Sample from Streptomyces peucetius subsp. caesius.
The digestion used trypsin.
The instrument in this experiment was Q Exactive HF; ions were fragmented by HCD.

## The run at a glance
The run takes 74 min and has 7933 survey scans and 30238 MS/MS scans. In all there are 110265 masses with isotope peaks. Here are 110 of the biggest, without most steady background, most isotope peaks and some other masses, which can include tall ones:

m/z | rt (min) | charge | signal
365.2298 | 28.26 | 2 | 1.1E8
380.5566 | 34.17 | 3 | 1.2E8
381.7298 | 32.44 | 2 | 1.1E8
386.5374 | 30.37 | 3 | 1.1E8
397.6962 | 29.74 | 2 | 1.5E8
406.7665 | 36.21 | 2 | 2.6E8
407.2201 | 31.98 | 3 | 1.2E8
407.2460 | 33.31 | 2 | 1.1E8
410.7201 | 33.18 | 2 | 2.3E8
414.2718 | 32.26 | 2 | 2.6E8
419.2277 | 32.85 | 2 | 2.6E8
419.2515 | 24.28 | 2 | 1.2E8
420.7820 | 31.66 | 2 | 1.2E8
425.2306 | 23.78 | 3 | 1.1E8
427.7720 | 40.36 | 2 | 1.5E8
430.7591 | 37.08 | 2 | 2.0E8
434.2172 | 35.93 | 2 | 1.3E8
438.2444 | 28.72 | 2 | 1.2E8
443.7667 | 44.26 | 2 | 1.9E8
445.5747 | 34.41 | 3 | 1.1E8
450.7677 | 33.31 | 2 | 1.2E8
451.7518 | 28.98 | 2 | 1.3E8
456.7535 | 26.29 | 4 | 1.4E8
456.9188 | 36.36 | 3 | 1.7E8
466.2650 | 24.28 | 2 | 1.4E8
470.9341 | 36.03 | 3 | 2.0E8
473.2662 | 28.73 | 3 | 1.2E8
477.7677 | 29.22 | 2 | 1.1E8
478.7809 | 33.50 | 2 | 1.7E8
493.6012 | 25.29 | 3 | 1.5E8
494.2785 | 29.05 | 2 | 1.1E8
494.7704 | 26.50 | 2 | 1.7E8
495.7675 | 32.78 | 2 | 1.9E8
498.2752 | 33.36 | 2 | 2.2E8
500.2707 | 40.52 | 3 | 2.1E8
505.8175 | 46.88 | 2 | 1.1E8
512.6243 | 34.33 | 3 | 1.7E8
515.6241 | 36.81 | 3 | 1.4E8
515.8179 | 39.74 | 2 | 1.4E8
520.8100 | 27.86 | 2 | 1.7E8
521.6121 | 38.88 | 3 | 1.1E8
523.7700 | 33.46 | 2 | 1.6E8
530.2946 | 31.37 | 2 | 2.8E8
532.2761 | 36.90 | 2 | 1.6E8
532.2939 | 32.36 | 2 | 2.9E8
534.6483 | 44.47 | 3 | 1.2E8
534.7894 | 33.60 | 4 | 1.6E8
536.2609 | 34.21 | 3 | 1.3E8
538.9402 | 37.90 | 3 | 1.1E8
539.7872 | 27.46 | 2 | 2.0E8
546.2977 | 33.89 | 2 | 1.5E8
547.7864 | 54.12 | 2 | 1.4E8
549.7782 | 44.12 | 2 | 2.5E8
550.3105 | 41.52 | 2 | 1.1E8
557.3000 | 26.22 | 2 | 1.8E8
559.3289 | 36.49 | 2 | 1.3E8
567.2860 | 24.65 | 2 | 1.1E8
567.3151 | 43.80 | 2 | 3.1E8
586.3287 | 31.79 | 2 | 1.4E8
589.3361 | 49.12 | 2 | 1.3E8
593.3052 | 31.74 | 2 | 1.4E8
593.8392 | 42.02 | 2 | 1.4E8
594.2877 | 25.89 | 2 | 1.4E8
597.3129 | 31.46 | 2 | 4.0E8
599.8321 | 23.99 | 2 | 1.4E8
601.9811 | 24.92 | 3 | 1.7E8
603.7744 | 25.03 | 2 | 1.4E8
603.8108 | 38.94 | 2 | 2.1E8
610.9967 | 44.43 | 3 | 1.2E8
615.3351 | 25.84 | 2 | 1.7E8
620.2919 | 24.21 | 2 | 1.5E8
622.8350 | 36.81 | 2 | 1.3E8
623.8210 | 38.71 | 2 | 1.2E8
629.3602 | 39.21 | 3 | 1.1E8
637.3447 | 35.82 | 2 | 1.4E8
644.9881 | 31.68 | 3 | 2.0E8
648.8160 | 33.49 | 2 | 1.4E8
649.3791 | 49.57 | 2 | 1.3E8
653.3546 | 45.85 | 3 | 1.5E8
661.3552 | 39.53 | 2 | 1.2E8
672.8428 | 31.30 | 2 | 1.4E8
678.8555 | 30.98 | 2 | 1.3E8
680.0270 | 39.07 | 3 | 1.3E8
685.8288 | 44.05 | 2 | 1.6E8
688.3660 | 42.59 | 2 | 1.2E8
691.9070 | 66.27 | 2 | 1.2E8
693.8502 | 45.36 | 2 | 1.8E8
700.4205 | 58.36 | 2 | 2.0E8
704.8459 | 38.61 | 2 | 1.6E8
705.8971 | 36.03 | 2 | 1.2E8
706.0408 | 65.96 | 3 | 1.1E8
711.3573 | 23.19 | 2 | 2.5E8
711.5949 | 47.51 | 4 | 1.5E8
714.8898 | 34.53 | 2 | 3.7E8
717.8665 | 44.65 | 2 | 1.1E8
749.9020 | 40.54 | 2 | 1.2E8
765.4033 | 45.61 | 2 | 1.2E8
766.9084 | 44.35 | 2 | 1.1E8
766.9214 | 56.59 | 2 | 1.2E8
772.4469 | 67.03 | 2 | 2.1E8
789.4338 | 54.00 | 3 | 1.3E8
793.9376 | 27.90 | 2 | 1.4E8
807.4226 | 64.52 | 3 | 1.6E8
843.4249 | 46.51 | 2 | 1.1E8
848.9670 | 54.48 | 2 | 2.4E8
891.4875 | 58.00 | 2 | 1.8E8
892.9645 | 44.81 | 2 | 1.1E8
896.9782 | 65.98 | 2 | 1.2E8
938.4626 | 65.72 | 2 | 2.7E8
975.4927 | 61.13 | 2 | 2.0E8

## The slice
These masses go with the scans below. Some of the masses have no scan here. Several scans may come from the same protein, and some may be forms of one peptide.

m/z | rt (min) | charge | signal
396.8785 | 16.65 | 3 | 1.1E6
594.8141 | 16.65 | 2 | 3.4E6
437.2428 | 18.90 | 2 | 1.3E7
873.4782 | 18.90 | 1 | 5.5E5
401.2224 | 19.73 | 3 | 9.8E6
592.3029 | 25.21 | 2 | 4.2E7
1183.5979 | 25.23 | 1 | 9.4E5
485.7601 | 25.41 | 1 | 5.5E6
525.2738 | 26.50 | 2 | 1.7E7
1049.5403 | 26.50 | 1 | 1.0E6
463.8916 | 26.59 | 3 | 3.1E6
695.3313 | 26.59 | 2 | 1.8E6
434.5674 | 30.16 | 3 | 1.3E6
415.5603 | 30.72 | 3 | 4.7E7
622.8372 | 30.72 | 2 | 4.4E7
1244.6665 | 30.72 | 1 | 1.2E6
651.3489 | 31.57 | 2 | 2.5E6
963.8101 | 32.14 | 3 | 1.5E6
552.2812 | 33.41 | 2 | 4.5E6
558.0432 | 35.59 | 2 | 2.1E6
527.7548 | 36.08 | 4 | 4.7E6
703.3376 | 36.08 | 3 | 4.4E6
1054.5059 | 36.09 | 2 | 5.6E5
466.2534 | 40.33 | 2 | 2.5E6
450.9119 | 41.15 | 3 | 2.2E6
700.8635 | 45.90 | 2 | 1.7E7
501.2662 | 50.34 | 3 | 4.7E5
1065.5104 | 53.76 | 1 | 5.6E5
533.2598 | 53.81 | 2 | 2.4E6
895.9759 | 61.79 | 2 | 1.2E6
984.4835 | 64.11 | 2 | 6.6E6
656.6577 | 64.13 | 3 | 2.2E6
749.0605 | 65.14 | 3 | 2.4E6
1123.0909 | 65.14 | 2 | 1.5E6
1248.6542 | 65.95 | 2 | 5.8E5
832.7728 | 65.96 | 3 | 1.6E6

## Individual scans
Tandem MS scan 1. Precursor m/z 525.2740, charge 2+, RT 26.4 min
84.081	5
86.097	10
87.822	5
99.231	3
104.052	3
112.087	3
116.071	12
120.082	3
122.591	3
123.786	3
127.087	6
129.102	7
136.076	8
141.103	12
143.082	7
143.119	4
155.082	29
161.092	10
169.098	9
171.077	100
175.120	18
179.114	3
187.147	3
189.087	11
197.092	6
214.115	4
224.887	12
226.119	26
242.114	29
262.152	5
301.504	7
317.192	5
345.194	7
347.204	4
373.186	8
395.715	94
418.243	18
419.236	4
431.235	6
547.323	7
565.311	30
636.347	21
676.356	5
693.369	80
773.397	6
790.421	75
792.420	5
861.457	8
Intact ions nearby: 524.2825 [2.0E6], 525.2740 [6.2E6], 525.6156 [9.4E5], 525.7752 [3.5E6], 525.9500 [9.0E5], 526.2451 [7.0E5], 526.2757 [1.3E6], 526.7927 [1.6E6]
Suggested sequence: STAPGAFTAAR
Confidence: 0.99
Assignments:
175.12	y1+
317.19	y3+
418.24	y4+
565.31	y5+
636.35	y6+
693.37	y7+
790.42	y8+
395.72	y8++
861.46	y9+
431.24	y9++
189.09	b2+
773.40	y8-NH3+
171.08	b2-H2O+
242.11	b3-H2O+
161.09	a2+
127.09	int(PG-CO)
141.10	int(AP-CO)
143.08	int(AA)
155.08	int(PG)
169.10	int(AP)
226.12	int(APG)
373.19	int(PGAF)
112.09	imm R-NH3
120.08	imm F

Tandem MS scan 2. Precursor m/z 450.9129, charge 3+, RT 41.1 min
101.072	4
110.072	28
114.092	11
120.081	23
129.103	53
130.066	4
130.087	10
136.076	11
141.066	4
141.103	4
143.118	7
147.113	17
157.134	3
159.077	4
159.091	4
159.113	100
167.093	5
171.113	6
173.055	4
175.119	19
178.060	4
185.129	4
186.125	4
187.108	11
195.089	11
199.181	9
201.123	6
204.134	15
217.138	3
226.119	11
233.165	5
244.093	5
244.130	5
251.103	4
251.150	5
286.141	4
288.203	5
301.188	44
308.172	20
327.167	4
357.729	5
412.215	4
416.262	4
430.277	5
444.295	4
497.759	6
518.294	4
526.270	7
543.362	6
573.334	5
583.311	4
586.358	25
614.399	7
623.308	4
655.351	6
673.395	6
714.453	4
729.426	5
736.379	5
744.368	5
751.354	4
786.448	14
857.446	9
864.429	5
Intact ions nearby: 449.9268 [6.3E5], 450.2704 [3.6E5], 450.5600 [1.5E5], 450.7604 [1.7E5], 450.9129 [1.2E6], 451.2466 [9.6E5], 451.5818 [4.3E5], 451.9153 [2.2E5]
Suggested sequence: SVIGHLEWQPGK
Confidence: 0.99
Assignments:
147.11	y1+
204.13	y2+
301.19	y3+
744.37	y6+
857.45	y7+
497.76	y8++
526.27	y9++
187.11	b2+
129.10	y1-H2O+
130.09	y1-NH3+
186.13	y2-H2O+
412.22	y4-NH3+
159.11	a2+
143.12	int(IG-CO)
167.09	int(GH-CO)
171.11	int(IG)
195.09	int(GH)
226.12	int(QP)
251.15	int(HL)
308.17	int(IGH)
101.07	imm Q
110.07	imm H
159.09	imm W

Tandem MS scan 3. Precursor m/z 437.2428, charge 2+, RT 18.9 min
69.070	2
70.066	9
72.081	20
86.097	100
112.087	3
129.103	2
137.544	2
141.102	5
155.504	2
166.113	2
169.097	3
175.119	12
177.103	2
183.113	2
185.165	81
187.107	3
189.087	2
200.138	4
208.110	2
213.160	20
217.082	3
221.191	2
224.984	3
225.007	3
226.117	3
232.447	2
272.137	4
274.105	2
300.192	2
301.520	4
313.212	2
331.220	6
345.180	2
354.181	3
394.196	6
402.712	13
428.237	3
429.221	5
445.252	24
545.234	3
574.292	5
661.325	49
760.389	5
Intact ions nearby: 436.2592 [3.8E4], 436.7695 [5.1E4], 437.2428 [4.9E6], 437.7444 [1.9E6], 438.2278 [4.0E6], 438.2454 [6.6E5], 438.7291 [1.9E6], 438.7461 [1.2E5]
Suggested sequence: IVSEGVNR
Confidence: 0.99
Assignments:
175.12	y1+
445.25	y4+
574.29	y5+
661.33	y6+
760.39	y7+
213.16	b2+
300.19	b3+
272.14	y2-NH3+
185.17	a2+
428.24	precursor-H2O++
169.10	int(VS-H2O)
187.11	int(VS)
189.09	int(SE-CO)
217.08	int(SE)
274.11	int(SEG)
72.08	imm V
86.10	imm L/I
112.09	imm R-NH3

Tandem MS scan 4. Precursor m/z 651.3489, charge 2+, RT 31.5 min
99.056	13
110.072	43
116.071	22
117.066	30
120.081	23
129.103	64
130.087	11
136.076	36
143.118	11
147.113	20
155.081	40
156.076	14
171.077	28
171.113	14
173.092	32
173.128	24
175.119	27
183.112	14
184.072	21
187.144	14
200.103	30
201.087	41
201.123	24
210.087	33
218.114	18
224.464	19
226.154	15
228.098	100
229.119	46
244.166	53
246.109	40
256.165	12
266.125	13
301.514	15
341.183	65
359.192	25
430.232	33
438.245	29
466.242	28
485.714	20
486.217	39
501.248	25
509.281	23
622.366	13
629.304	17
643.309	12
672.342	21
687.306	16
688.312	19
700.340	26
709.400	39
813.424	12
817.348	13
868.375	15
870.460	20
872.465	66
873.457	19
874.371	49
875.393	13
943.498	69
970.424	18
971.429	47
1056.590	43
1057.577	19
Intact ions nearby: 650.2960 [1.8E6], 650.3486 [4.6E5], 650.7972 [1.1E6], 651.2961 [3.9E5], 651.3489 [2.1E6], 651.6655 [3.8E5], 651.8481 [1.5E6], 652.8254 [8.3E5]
Suggested sequence: [Carbamidomethyl]-STLAYSLAGHPK
Confidence: 0.65
Assignments:
147.11	y1+
244.17	y2+
438.25	y4+
509.28	y5+
622.37	y6+
709.40	y7+
872.47	y8+
943.50	y9+
1056.59	y10+
246.11	b2+
359.19	b3+
430.23	b4+
129.10	y1-H2O+
130.09	y1-NH3+
226.15	y2-H2O+
228.10	b2-H2O+
341.18	b3-H2O+
117.07	a1+
218.11	a2+
173.13	int(SL-CO)
183.11	int(SL-H2O)
201.12	int(SL)
266.13	int(AGH)
110.07	imm H
136.08	imm Y

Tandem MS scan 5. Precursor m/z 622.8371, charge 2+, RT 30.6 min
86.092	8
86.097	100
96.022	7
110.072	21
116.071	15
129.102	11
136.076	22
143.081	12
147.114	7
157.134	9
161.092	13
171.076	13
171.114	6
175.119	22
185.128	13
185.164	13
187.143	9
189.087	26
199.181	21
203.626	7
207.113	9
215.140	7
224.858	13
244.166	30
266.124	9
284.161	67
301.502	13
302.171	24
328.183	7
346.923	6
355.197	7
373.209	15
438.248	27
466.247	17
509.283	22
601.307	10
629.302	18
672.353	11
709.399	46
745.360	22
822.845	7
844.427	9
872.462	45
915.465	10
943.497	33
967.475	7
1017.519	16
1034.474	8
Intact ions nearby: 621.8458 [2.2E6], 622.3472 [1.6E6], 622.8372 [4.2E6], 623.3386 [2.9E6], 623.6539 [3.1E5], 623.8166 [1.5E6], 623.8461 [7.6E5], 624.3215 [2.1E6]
Suggested sequence: STLAYSLAGHPK
Confidence: 0.99
Assignments:
147.11	y1+
244.17	y2+
438.25	y4+
509.28	y5+
709.40	y7+
872.46	y8+
943.50	y9+
189.09	b2+
302.17	b3+
373.21	b4+
129.10	y1-H2O+
171.08	b2-H2O+
284.16	b3-H2O+
161.09	a2+
157.13	int(LA-CO)
185.13	int(LA)
187.14	int(TL-CO)
215.14	int(TL)
266.12	int(AGH)
86.10	imm L/I
110.07	imm H
136.08	imm Y

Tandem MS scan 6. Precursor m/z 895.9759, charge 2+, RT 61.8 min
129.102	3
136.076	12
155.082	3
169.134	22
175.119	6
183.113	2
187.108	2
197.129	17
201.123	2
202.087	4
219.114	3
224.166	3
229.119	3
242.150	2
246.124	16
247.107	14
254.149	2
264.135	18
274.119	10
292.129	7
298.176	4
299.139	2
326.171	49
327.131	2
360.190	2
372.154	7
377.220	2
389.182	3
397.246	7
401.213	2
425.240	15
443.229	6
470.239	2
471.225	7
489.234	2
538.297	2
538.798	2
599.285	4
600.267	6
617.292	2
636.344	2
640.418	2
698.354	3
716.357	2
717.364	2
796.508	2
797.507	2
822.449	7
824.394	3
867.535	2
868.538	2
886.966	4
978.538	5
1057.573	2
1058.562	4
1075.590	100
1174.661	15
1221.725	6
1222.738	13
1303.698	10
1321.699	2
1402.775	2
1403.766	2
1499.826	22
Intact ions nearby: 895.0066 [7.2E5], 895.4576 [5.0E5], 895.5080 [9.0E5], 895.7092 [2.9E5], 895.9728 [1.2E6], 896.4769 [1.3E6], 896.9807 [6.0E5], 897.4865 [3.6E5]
Suggested sequence: QYPVEVPGVSVSNFLR
Confidence: 0.99
Assignments:
175.12	y1+
636.34	y5+
822.45	y7+
978.54	y9+
1075.59	y10+
538.30	y10++
1174.66	y11+
1303.70	y12+
1402.78	y13+
1499.83	y14+
292.13	b2+
389.18	b3+
617.29	b5+
716.36	b6+
1057.57	y10-H2O+
1058.56	y10-NH3+
274.12	b2-H2O+
372.15	b3-NH3+
470.24	b4-H2O+
471.23	b4-NH3+
599.29	b5-H2O+
600.27	b5-NH3+
698.35	b6-H2O+
264.14	a2+
886.97	precursor-H2O++
155.08	int(PG)
169.13	int(PV-CO)
187.11	int(VS)
197.13	int(PV)
201.12	int(VE-CO)
229.12	int(VE)
254.15	int(VPG)
326.17	int(PVE)
360.19	int(YPV)
425.24	int(PVEV)
489.23	int(YPVE)
136.08	imm Y
538.80	y10++ isotope

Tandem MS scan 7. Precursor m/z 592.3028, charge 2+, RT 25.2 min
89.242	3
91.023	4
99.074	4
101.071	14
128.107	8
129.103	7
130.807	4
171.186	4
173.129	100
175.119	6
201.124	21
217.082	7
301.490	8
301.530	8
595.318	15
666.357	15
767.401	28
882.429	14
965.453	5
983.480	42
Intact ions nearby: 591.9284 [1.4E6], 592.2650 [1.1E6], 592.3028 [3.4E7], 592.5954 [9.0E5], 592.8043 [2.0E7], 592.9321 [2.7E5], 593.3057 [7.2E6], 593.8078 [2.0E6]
Suggested sequence: TVTDTAGTVYR
Confidence: 0.99
Assignments:
175.12	y1+
595.32	y5+
666.36	y6+
767.40	y7+
882.43	y8+
983.48	y9+
201.12	b2+
173.13	a2+
217.08	int(TD)

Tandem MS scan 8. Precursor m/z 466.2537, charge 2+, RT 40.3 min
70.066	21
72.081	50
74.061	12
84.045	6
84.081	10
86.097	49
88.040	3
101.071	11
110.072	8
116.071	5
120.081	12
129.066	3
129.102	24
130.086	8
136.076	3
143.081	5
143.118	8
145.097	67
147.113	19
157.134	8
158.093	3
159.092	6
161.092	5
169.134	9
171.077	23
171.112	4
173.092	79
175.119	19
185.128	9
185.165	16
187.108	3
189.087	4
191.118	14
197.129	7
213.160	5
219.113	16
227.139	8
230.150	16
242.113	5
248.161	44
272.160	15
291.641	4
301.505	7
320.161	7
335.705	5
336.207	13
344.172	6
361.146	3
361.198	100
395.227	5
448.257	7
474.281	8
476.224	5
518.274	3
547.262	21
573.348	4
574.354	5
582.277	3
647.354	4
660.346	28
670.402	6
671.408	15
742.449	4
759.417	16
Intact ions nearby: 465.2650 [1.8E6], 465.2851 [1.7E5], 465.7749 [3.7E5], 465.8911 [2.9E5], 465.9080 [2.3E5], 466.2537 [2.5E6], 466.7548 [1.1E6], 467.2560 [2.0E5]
Suggested sequence: TAVLADWR
Confidence: 0.99
Assignments:
175.12	y1+
361.20	y2+
476.22	y3+
547.26	y4+
660.35	y5+
759.42	y6+
173.09	b2+
272.16	b3+
158.09	y1-NH3+
344.17	y2-NH3+
74.06	a1+
145.10	a2+
143.12	int(AV-CO)
157.13	int(LA-CO)
171.11	int(AV)
185.13	int(LA)
185.17	int(VL-CO)
213.16	int(VL)
72.08	imm V
86.10	imm L/I
88.04	imm D
159.09	imm W

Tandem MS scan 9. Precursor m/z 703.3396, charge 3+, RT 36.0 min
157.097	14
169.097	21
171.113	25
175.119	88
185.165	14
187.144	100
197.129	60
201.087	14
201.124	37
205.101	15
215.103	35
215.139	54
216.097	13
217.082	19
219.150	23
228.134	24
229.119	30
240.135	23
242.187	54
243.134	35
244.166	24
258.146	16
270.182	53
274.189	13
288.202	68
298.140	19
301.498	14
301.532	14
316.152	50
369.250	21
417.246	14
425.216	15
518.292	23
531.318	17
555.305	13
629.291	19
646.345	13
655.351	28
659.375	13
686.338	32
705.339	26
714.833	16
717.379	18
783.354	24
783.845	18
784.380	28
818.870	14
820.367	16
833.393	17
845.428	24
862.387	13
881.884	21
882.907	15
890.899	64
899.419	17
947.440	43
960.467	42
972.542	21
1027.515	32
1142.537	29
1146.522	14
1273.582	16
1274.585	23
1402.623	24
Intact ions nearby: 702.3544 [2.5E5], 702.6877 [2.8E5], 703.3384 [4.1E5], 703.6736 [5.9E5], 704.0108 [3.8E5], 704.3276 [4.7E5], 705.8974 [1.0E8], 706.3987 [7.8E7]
Suggested sequence: ITIGSAYEMDKDEHTEIR
Confidence: 0.99
Assignments:
175.12	y1+
288.20	y2+
417.25	y3+
518.29	y4+
655.35	y5+
899.42	y7+
1027.52	y8+
1142.54	y9+
1273.58	y10+
1402.62	y11+
783.35	y12++
818.87	y13++
862.39	y14++
890.90	y15++
947.44	y16++
215.14	b2+
881.88	y15-H2O++
197.13	b2-H2O+
187.14	a2+
171.11	int(IG)
216.10	int(GSA)
240.14	int(IGS-H2O)
243.13	int(EI)
258.15	int(IGS)
1274.59	y10+ isotope

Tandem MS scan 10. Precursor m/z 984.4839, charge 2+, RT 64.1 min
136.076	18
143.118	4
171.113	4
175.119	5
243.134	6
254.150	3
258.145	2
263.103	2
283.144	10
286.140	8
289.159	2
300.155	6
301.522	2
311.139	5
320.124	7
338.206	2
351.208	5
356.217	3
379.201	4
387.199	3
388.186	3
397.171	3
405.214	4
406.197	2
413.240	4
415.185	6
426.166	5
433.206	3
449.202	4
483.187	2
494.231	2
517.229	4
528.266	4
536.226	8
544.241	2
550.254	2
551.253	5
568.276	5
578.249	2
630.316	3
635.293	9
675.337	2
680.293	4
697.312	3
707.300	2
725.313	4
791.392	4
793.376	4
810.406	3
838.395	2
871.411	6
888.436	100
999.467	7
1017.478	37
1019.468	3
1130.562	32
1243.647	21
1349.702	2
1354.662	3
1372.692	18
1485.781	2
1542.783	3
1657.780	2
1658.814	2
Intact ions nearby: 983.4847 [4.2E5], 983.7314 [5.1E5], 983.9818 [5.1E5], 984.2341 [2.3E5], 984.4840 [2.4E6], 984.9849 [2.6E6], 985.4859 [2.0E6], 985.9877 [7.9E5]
Suggested sequence: YFDGLELLEPGVVSC[Carbamidomethyl]NR
Confidence: 0.99
Assignments:
175.12	y1+
289.16	y2+
536.23	y4+
635.29	y5+
888.44	y8+
1017.48	y9+
1130.56	y10+
1243.65	y11+
1372.69	y12+
1485.78	y13+
1542.78	y14+
311.14	b2+
426.17	b3+
483.19	b4+
725.31	b6+
838.40	b7+
871.41	y8-NH3+
999.47	y9-H2O+
707.30	b6-H2O+
283.14	a2+
810.41	a7+
143.12	int(GL-CO)
171.11	int(GL)
243.13	int(LE)
254.15	int(PGV)
263.10	int(FD)
286.14	int(DGL)
300.16	int(GLE)
320.12	int(FDG)
338.21	int(LEL-H2O)
356.22	int(LEL)
413.24	int(GLEL)
415.19	int(DGLE)
433.21	int(FDGL)
136.08	imm Y

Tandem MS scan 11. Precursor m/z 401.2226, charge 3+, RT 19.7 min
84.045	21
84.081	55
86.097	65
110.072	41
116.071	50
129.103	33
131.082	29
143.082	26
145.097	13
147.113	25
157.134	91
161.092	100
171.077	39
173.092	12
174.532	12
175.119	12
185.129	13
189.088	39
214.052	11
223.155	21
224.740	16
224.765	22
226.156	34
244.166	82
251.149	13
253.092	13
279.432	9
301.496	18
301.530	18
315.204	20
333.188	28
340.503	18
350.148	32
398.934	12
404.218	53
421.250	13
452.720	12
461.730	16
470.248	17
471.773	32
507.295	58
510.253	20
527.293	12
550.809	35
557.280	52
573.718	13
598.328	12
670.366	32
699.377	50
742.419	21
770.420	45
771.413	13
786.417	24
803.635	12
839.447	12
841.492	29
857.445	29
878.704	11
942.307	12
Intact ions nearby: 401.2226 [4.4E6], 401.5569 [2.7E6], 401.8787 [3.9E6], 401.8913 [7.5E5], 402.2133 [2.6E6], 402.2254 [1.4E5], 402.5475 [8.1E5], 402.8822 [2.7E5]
Suggested sequence: TSATAIRGEAPK
Confidence: 0.99
Assignments:
147.11	y1+
244.17	y2+
315.20	y3+
841.49	y8+
421.25	y8++
471.77	y9++
507.30	y10++
550.81	y11++
189.09	b2+
129.10	y1-H2O+
226.16	y2-H2O+
171.08	b2-H2O+
161.09	a2+
84.05	imm E-H2O
84.08	imm K-NH3
86.10	imm L/I
Likely interfering peptide: AIPDHISHGTR (3+), giving y1+ 175.12, b2+ 185.13, y3+ 333.19, y4+ 470.25, y5+ 557.28, y6+ 670.37

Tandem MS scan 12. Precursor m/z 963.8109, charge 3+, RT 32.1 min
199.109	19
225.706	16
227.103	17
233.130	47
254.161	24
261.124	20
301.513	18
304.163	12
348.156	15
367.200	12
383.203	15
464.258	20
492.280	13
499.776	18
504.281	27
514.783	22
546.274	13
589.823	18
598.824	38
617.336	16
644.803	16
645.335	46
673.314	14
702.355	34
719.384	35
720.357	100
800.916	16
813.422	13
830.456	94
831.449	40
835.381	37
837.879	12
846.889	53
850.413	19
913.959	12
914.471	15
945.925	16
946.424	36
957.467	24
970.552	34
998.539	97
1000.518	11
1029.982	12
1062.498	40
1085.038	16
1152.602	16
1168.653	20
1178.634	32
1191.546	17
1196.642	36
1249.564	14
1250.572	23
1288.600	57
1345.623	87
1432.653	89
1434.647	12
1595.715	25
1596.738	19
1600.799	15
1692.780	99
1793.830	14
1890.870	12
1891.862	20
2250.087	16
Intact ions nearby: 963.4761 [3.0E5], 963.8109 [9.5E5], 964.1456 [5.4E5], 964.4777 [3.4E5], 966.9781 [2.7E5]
Suggested sequence: RPEYVGKPAPTPYSGPEVQDSETVER picked at isotope +1
Confidence: 0.99
Assignments:
304.16	y2+
504.28	y4+
720.36	y6+
835.38	y7+
1062.50	y9+
1191.55	y10+
1288.60	y11+
644.80	y11++
1345.62	y12+
673.31	y12++
1432.65	y13+
1595.72	y14+
1692.78	y15+
846.89	y15++
1793.83	y16+
1890.87	y17+
945.93	y17++
1029.98	y19++
254.16	b2+
383.20	b3+
546.27	b4+
645.34	b5+
702.36	b6+
830.46	b7+
464.26	b8++
998.54	b9+
499.78	b9++
1196.64	b11+
598.82	b11++
1600.80	b15+
800.92	b15++
913.96	b17++
1085.04	b20++
946.42	y8-NH3+
837.88	y15-H2O++
813.42	b7-NH3+
1178.63	b11-H2O+
589.82	b11-H2O++
617.34	a5+
970.55	a9+
1168.65	a11+
957.47	precursor-H2O+++
199.11	int(PT)
227.10	int(PE)
233.13	int(PY-CO)
261.12	int(PY)
348.16	int(PYS)
367.20	int(PAPT)
1891.86	y17+ isotope

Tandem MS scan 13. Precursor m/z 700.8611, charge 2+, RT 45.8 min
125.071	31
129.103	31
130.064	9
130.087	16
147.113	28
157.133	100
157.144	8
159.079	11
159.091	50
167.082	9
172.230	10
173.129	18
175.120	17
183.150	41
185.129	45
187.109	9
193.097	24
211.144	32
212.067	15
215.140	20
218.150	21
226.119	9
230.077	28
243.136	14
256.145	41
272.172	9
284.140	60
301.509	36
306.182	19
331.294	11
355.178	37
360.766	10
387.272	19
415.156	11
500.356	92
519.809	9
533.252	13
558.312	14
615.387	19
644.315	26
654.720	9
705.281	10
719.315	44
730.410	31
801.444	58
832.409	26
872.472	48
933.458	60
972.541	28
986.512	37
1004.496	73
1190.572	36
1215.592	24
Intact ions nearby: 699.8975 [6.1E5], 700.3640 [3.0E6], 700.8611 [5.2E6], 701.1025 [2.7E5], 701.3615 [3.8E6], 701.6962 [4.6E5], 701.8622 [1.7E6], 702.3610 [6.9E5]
Suggested sequence: IPWATLGEEGEAK
Confidence: 0.99
Assignments:
147.11	y1+
218.15	y2+
533.25	y5+
719.32	y7+
832.41	y8+
933.46	y9+
1004.50	y10+
1190.57	y11+
644.32	y12++
211.14	b2+
129.10	y1-H2O+
130.09	y1-NH3+
183.15	a2+
355.18	int(PWA)
159.09	imm W

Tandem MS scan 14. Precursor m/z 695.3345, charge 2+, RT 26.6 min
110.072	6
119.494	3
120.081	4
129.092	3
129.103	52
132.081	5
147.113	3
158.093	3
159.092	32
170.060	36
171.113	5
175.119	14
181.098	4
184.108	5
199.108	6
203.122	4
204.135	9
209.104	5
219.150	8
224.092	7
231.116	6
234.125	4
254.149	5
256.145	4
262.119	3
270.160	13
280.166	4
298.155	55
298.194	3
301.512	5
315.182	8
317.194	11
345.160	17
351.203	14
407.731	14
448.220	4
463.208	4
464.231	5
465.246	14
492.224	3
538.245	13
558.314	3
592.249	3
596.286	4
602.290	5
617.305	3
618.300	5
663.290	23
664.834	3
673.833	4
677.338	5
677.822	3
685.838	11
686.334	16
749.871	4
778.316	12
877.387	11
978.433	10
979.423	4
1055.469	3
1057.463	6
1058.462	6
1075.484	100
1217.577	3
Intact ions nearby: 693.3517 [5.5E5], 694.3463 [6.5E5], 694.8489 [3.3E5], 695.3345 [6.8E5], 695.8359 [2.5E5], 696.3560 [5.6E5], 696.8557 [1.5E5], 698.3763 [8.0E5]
Suggested sequence: WKPTVDAEQC[Carbamidomethyl]R
Confidence: 0.99
Assignments:
175.12	y1+
463.21	y3+
592.25	y4+
663.29	y5+
778.32	y6+
877.39	y7+
978.43	y8+
1075.48	y9+
538.25	y9++
602.29	y10++
315.18	b2+
464.23	b8++
158.09	y1-NH3+
1057.46	y9-H2O+
1058.46	y9-NH3+
298.16	b2-NH3+
686.33	precursor-H2O++
171.11	int(PT-CO)
181.10	int(PT-H2O)
199.11	int(PT)
159.09	imm W

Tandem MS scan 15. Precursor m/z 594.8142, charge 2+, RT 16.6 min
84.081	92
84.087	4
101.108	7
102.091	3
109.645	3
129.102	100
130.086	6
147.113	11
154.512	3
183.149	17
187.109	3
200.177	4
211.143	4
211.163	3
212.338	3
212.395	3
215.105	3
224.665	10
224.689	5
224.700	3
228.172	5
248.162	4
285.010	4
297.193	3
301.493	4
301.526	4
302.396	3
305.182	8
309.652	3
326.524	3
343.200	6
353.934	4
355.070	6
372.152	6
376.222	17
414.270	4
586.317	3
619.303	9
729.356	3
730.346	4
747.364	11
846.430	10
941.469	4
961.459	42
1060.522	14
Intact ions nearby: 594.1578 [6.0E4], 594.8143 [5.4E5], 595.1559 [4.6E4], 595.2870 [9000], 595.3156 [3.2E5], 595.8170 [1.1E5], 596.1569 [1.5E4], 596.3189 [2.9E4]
Suggested sequence: KVDVQNEAGTK
Confidence: 0.99
Assignments:
147.11	y1+
248.16	y2+
305.18	y3+
376.22	y4+
619.30	y6+
747.36	y7+
846.43	y8+
961.46	y9+
1060.52	y10+
228.17	b2+
343.20	b3+
941.47	b9+
129.10	y1-H2O+
130.09	y1-NH3+
729.36	y7-H2O+
730.35	y7-NH3+
211.14	b2-NH3+
101.11	a1+
200.18	a2+
372.15	int(QNE)
84.08	imm K-NH3

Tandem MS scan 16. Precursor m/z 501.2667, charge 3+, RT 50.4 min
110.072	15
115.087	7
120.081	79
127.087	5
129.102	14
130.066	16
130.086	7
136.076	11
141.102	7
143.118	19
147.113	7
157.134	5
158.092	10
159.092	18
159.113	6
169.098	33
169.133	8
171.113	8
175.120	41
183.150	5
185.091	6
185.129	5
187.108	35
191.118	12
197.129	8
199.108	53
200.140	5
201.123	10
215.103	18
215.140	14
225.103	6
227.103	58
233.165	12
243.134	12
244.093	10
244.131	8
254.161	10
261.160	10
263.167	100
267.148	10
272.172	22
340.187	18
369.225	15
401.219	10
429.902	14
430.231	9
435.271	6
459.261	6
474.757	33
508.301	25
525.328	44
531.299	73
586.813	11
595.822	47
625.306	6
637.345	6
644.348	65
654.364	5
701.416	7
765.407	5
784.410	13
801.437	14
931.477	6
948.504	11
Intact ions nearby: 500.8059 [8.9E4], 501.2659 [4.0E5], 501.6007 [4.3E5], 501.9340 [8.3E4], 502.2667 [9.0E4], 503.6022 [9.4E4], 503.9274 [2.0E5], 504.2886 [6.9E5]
Suggested sequence: VDPELFFEPRPR
Confidence: 0.99
Assignments:
175.12	y1+
272.17	y2+
525.33	y4+
263.17	y4++
654.36	y5+
801.44	y6+
401.22	y6++
948.50	y7+
474.76	y7++
531.30	y8++
595.82	y9++
644.35	y10++
429.90	y10+++
215.10	b2+
158.09	y1-NH3+
254.16	y2-H2O+
508.30	y4-NH3+
637.35	y5-NH3+
784.41	y6-NH3+
931.48	y7-NH3+
586.81	y9-H2O++
187.11	a2+
199.11	int(PE-CO)
215.14	int(EL-CO)
227.10	int(PE)
233.17	int(LF-CO)
243.13	int(EL)
261.16	int(LF)
340.19	int(PEL)
120.08	imm F

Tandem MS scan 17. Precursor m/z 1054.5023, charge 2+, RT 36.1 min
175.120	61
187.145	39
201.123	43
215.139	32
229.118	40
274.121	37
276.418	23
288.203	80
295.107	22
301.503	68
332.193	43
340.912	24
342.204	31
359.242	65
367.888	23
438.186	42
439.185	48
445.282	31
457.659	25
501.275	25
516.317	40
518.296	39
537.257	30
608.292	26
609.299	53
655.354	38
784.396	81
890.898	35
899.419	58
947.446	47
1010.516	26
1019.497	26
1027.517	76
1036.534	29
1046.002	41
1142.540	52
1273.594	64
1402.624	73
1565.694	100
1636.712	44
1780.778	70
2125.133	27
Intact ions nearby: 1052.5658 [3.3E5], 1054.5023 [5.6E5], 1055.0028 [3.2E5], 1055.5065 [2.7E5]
Same neutral mass as scan 9, at another charge and at about the same time. Recurring here: that scan's y5+, y7+, y8+, y9+, y10+, y11+, y15++ and y16++.
Suggested sequence: ITIGSAYEMDKDEHTEIR
Confidence: 0.99
Assignments:
175.12	y1+
288.20	y2+
518.30	y4+
655.35	y5+
784.40	y6+
899.42	y7+
1027.52	y8+
1142.54	y9+
1273.59	y10+
1402.62	y11+
1565.69	y12+
1636.71	y13+
1780.78	y15+
890.90	y15++
947.45	y16++
215.14	b2+
501.28	y4-NH3+
187.15	a2+
1046.00	precursor-NH3++

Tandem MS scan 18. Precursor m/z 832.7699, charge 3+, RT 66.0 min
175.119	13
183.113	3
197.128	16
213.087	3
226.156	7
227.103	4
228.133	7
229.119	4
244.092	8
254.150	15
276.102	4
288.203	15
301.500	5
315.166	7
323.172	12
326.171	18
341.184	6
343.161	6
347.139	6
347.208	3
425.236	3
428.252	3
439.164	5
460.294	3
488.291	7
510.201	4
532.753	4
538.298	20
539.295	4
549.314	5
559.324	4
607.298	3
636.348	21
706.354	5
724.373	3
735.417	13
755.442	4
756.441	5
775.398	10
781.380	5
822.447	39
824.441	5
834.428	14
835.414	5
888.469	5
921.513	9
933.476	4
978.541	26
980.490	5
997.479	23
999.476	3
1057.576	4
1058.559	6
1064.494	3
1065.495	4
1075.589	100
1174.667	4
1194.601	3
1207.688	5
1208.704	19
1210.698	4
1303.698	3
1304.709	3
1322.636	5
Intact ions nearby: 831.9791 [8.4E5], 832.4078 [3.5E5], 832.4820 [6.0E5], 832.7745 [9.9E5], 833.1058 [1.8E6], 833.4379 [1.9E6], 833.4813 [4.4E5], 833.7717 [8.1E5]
Compared with scan 6, the neutral mass is about 705.35 Da heavier. Shared peaks include that scan's y1+, y5+, y7+, y9+, y10+, y10++, y11+ and y12+. Shifted by that mass: that scan's b2+ to 997.48 (b9+ here), b5+ to 1322.64 (b12+ here).
Suggested sequence: AGVFLAM[Oxidation]QYPVEVPGVSVSNFLR
Confidence: 0.99
Assignments:
175.12	y1+
288.20	y2+
549.31	y4+
636.35	y5+
735.42	y6+
822.45	y7+
921.51	y8+
978.54	y9+
1075.59	y10+
538.30	y10++
1174.67	y11+
1303.70	y12+
228.13	b3+
488.29	b5+
559.32	b6+
706.35	b7+
834.43	b8+
997.48	b9+
1322.64	b12+
1057.58	y10-H2O+
1058.56	y10-NH3+
933.48	b9-CH4SO+
460.29	a5+
197.13	int(PV)
229.12	int(VE)
254.15	int(VPG)
276.10	int(M[Oxidation]Q)
326.17	int(PVE)
341.18	int(PGVS)
347.14	int(AM[Oxidation]Q)
425.24	int(PVEV)
439.16	int(M[Oxidation]QY)
510.20	int(AM[Oxidation]QY)
1304.71	y12+ isotope

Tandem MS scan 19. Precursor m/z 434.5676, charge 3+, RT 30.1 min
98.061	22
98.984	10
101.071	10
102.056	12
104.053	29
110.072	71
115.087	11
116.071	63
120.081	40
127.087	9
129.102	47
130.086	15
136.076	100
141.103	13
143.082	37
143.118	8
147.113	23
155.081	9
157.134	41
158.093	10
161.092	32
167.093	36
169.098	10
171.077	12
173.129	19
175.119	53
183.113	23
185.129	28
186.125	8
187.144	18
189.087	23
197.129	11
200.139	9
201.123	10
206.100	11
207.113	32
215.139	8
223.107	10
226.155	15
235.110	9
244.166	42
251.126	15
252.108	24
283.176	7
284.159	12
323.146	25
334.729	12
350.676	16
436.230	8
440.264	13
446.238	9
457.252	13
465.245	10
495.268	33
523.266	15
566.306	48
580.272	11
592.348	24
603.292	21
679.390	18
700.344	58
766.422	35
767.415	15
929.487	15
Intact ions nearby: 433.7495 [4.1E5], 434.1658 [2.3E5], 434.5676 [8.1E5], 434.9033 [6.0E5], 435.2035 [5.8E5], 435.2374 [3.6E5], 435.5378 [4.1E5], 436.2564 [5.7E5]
Compared with scan 5, this peptide measures about 57.02 Da heavier. The peaks in common include that scan's b2+, y1+ and y2+. Shifted by that mass: scan 5's y4+ to 495.27, y5+ to 566.31, y7+ to 766.42, y8+ to 929.49.
Suggested sequence: STLAYSLAGH[Carbamidomethyl]PK
Confidence: 0.75
Assignments:
147.11	y1+
244.17	y2+
495.27	y4+
566.31	y5+
679.39	y6+
766.42	y7+
929.49	y8+
465.25	y8++
189.09	b2+
129.10	y1-H2O+
130.09	y1-NH3+
226.16	y2-H2O+
171.08	b2-H2O+
284.16	b3-H2O+
161.09	a2+
323.15	int(AGH[Carbamidomethyl])
436.23	int(LAGH[Carbamidomethyl])
110.07	imm H
136.08	imm Y

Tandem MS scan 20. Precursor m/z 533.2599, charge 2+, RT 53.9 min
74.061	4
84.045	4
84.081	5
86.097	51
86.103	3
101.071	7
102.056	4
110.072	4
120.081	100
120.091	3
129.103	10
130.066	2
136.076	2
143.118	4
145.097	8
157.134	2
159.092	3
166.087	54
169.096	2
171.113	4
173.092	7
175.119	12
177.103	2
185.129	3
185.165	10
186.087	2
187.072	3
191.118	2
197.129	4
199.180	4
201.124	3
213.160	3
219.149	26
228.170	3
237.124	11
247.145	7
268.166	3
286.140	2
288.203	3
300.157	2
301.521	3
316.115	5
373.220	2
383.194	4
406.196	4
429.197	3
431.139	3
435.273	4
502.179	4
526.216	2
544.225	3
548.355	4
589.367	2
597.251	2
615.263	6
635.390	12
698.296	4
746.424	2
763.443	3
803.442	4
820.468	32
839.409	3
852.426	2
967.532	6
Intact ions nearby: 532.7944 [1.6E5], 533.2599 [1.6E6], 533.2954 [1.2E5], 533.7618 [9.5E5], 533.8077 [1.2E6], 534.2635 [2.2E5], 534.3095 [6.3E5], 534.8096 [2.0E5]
Suggested sequence: IGEEDALTAF
Confidence: 0.99
Assignments:
166.09	y1+
237.12	y2+
171.11	b2+
300.16	b3+
429.20	b4+
544.23	b5+
615.26	b6+
526.22	b5-H2O+
597.25	b6-H2O+
143.12	a2+
145.10	int(TA-CO)
157.13	int(AL-CO)
173.09	int(TA)
185.13	int(AL)
187.07	int(GE)
316.12	int(GEE)
431.14	int(GEED)
74.06	imm T
84.05	imm E-H2O
86.10	imm L/I
102.06	imm E
120.08	imm F

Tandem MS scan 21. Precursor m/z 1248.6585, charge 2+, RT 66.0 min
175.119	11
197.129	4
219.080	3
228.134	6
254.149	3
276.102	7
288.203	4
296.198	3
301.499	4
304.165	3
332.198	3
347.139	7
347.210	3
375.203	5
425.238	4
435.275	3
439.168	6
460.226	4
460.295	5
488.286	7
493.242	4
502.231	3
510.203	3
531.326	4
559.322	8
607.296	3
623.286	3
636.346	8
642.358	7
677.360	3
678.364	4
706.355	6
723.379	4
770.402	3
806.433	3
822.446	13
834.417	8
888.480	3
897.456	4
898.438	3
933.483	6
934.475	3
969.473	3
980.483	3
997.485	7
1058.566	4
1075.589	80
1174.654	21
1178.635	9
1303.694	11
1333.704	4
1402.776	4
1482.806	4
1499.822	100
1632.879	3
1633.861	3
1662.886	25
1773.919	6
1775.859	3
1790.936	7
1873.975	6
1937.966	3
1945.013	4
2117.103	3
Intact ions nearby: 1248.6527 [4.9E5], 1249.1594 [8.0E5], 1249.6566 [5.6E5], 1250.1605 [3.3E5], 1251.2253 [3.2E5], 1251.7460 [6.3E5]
Same neutral mass as scan 18, in a different charge state and at about the same time. Recurring here: scan 18's b9+, y1+, y2+, y5+, y7+, y10+, y11+ and y12+.
Suggested sequence: AGVFLAM[Oxidation]QYPVEVPGVSVSNFLR
Confidence: 0.99
Assignments:
175.12	y1+
288.20	y2+
435.28	y3+
636.35	y5+
822.45	y7+
1075.59	y10+
1174.65	y11+
1303.69	y12+
1402.78	y13+
1499.82	y14+
1662.89	y15+
1790.94	y16+
1937.97	y17+
228.13	b3+
375.20	b4+
488.29	b5+
559.32	b6+
706.36	b7+
834.42	b8+
997.49	b9+
1058.57	y10-NH3+
1482.81	y14-NH3+
1773.92	y16-NH3+
1873.98	y17-CH4SO+
1945.01	y18-CH4SO+
642.36	b7-CH4SO+
933.48	b9-CH4SO+
347.21	a4+
460.30	a5+
531.33	a6+
678.36	a7+
197.13	int(PV)
219.08	int(AM[Oxidation])
254.15	int(VPG)
276.10	int(M[Oxidation]Q)
304.17	int(GVF)
332.20	int(FLA)
347.14	int(AM[Oxidation]Q)
425.24	int(PVEV)
460.23	int(LAM[Oxidation]Q)
510.20	int(AM[Oxidation]QY)

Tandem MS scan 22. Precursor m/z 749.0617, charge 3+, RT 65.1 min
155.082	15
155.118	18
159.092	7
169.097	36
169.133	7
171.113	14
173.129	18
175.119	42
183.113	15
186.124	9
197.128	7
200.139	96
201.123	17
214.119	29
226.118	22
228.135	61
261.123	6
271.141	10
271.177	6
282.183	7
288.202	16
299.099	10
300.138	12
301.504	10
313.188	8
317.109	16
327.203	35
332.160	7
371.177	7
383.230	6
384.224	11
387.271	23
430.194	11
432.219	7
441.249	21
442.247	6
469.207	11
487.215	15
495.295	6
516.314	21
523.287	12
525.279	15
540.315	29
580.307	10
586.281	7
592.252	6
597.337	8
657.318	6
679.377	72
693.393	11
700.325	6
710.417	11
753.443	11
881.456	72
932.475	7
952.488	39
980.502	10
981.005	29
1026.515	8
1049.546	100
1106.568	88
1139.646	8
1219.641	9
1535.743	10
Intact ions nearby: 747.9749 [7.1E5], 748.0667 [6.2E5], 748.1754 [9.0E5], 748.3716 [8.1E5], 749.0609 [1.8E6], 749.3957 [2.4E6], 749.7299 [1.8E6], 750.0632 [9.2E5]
Suggested sequence: NIVNVGIGGSDLGPAMAYEVLR
Confidence: 0.99
Assignments:
175.12	y1+
288.20	y2+
387.27	y3+
516.31	y4+
679.38	y5+
881.46	y7+
952.49	y8+
1049.55	y9+
525.28	y9++
1106.57	y10+
1219.64	y11+
1535.74	y15+
228.14	b2+
327.20	b3+
441.25	b4+
540.32	b5+
597.34	b6+
710.42	b7+
1026.52	b11+
271.18	y2-NH3+
523.29	b5-NH3+
580.31	b6-NH3+
693.39	b7-NH3+
200.14	a2+
155.08	int(GP)
169.10	int(PA)
171.11	int(GI)
186.12	int(VN-CO)
214.12	int(VN)
226.12	int(GPA)
271.14	int(NVG)
300.14	int(PAM)
313.19	int(VNV)
317.11	int(GGSD)
371.18	int(PAMA)
384.22	int(NVGI)

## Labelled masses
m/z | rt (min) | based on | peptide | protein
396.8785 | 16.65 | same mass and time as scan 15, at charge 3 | KVDVQNEAGTK | -
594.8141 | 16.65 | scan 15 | KVDVQNEAGTK | -
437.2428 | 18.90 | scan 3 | IVSEGVNR | sufC
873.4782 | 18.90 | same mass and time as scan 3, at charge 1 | IVSEGVNR | sufC
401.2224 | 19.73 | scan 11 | TSATAIRGEAPK | sufC
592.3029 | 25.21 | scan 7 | TVTDTAGTVYR | -
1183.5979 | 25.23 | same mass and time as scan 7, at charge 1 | TVTDTAGTVYR | -
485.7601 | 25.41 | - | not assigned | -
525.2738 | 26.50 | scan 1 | STAPGAFTAAR | -
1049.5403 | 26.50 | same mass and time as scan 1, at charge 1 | STAPGAFTAAR | -
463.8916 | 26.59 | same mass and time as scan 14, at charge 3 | WKPTVDAEQC[Carbamidomethyl]R | -
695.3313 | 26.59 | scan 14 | WKPTVDAEQC[Carbamidomethyl]R | -
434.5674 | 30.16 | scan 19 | STLAYSLAGH[Carbamidomethyl]PK (uncertain) | sufC, if the peptide is right
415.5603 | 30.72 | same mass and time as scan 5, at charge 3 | STLAYSLAGHPK | sufC
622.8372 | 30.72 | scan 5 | STLAYSLAGHPK | sufC
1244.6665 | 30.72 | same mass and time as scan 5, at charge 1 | STLAYSLAGHPK | sufC
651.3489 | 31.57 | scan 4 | [Carbamidomethyl]-STLAYSLAGHPK (uncertain) | sufC, if the peptide is right
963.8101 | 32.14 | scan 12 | RPEYVGKPAPTPYSGPEVQDSETVER picked at isotope +1 | -
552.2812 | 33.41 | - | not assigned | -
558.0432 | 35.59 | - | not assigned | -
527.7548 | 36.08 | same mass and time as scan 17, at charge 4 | ITIGSAYEMDKDEHTEIR | -
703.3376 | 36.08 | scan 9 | ITIGSAYEMDKDEHTEIR | -
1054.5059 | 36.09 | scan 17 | ITIGSAYEMDKDEHTEIR | -
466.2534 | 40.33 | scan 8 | TAVLADWR | -
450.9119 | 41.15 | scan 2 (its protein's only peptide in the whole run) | SVIGHLEWQPGK | Peptidoglycan-binding protein (A0ABY6I114) (rests on one peptide)
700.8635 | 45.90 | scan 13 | IPWATLGEEGEAK | -
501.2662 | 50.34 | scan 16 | VDPELFFEPRPR | -
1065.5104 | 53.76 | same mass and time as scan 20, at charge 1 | IGEEDALTAF | -
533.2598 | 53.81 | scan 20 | IGEEDALTAF | -
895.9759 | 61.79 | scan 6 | QYPVEVPGVSVSNFLR | sufC
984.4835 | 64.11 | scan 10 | YFDGLELLEPGVVSC[Carbamidomethyl]NR | -
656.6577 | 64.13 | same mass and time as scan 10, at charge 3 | YFDGLELLEPGVVSC[Carbamidomethyl]NR | -
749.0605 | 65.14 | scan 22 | NIVNVGIGGSDLGPAMAYEVLR | -
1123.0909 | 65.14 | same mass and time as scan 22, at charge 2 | NIVNVGIGGSDLGPAMAYEVLR | -
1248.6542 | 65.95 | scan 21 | AGVFLAM[Oxidation]QYPVEVPGVSVSNFLR | sufC
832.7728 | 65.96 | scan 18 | AGVFLAM[Oxidation]QYPVEVPGVSVSNFLR | sufC

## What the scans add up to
- Scans 3, 5, 6, 11, 18 and 21: 5 peptides of Fe-S cluster assembly ATPase SufC (sufC, A0ABY6I3L4). These scans cover residues 47-58, 84-118 and 185-192 of its 254 residues. Scans 4 and 19 may belong here too.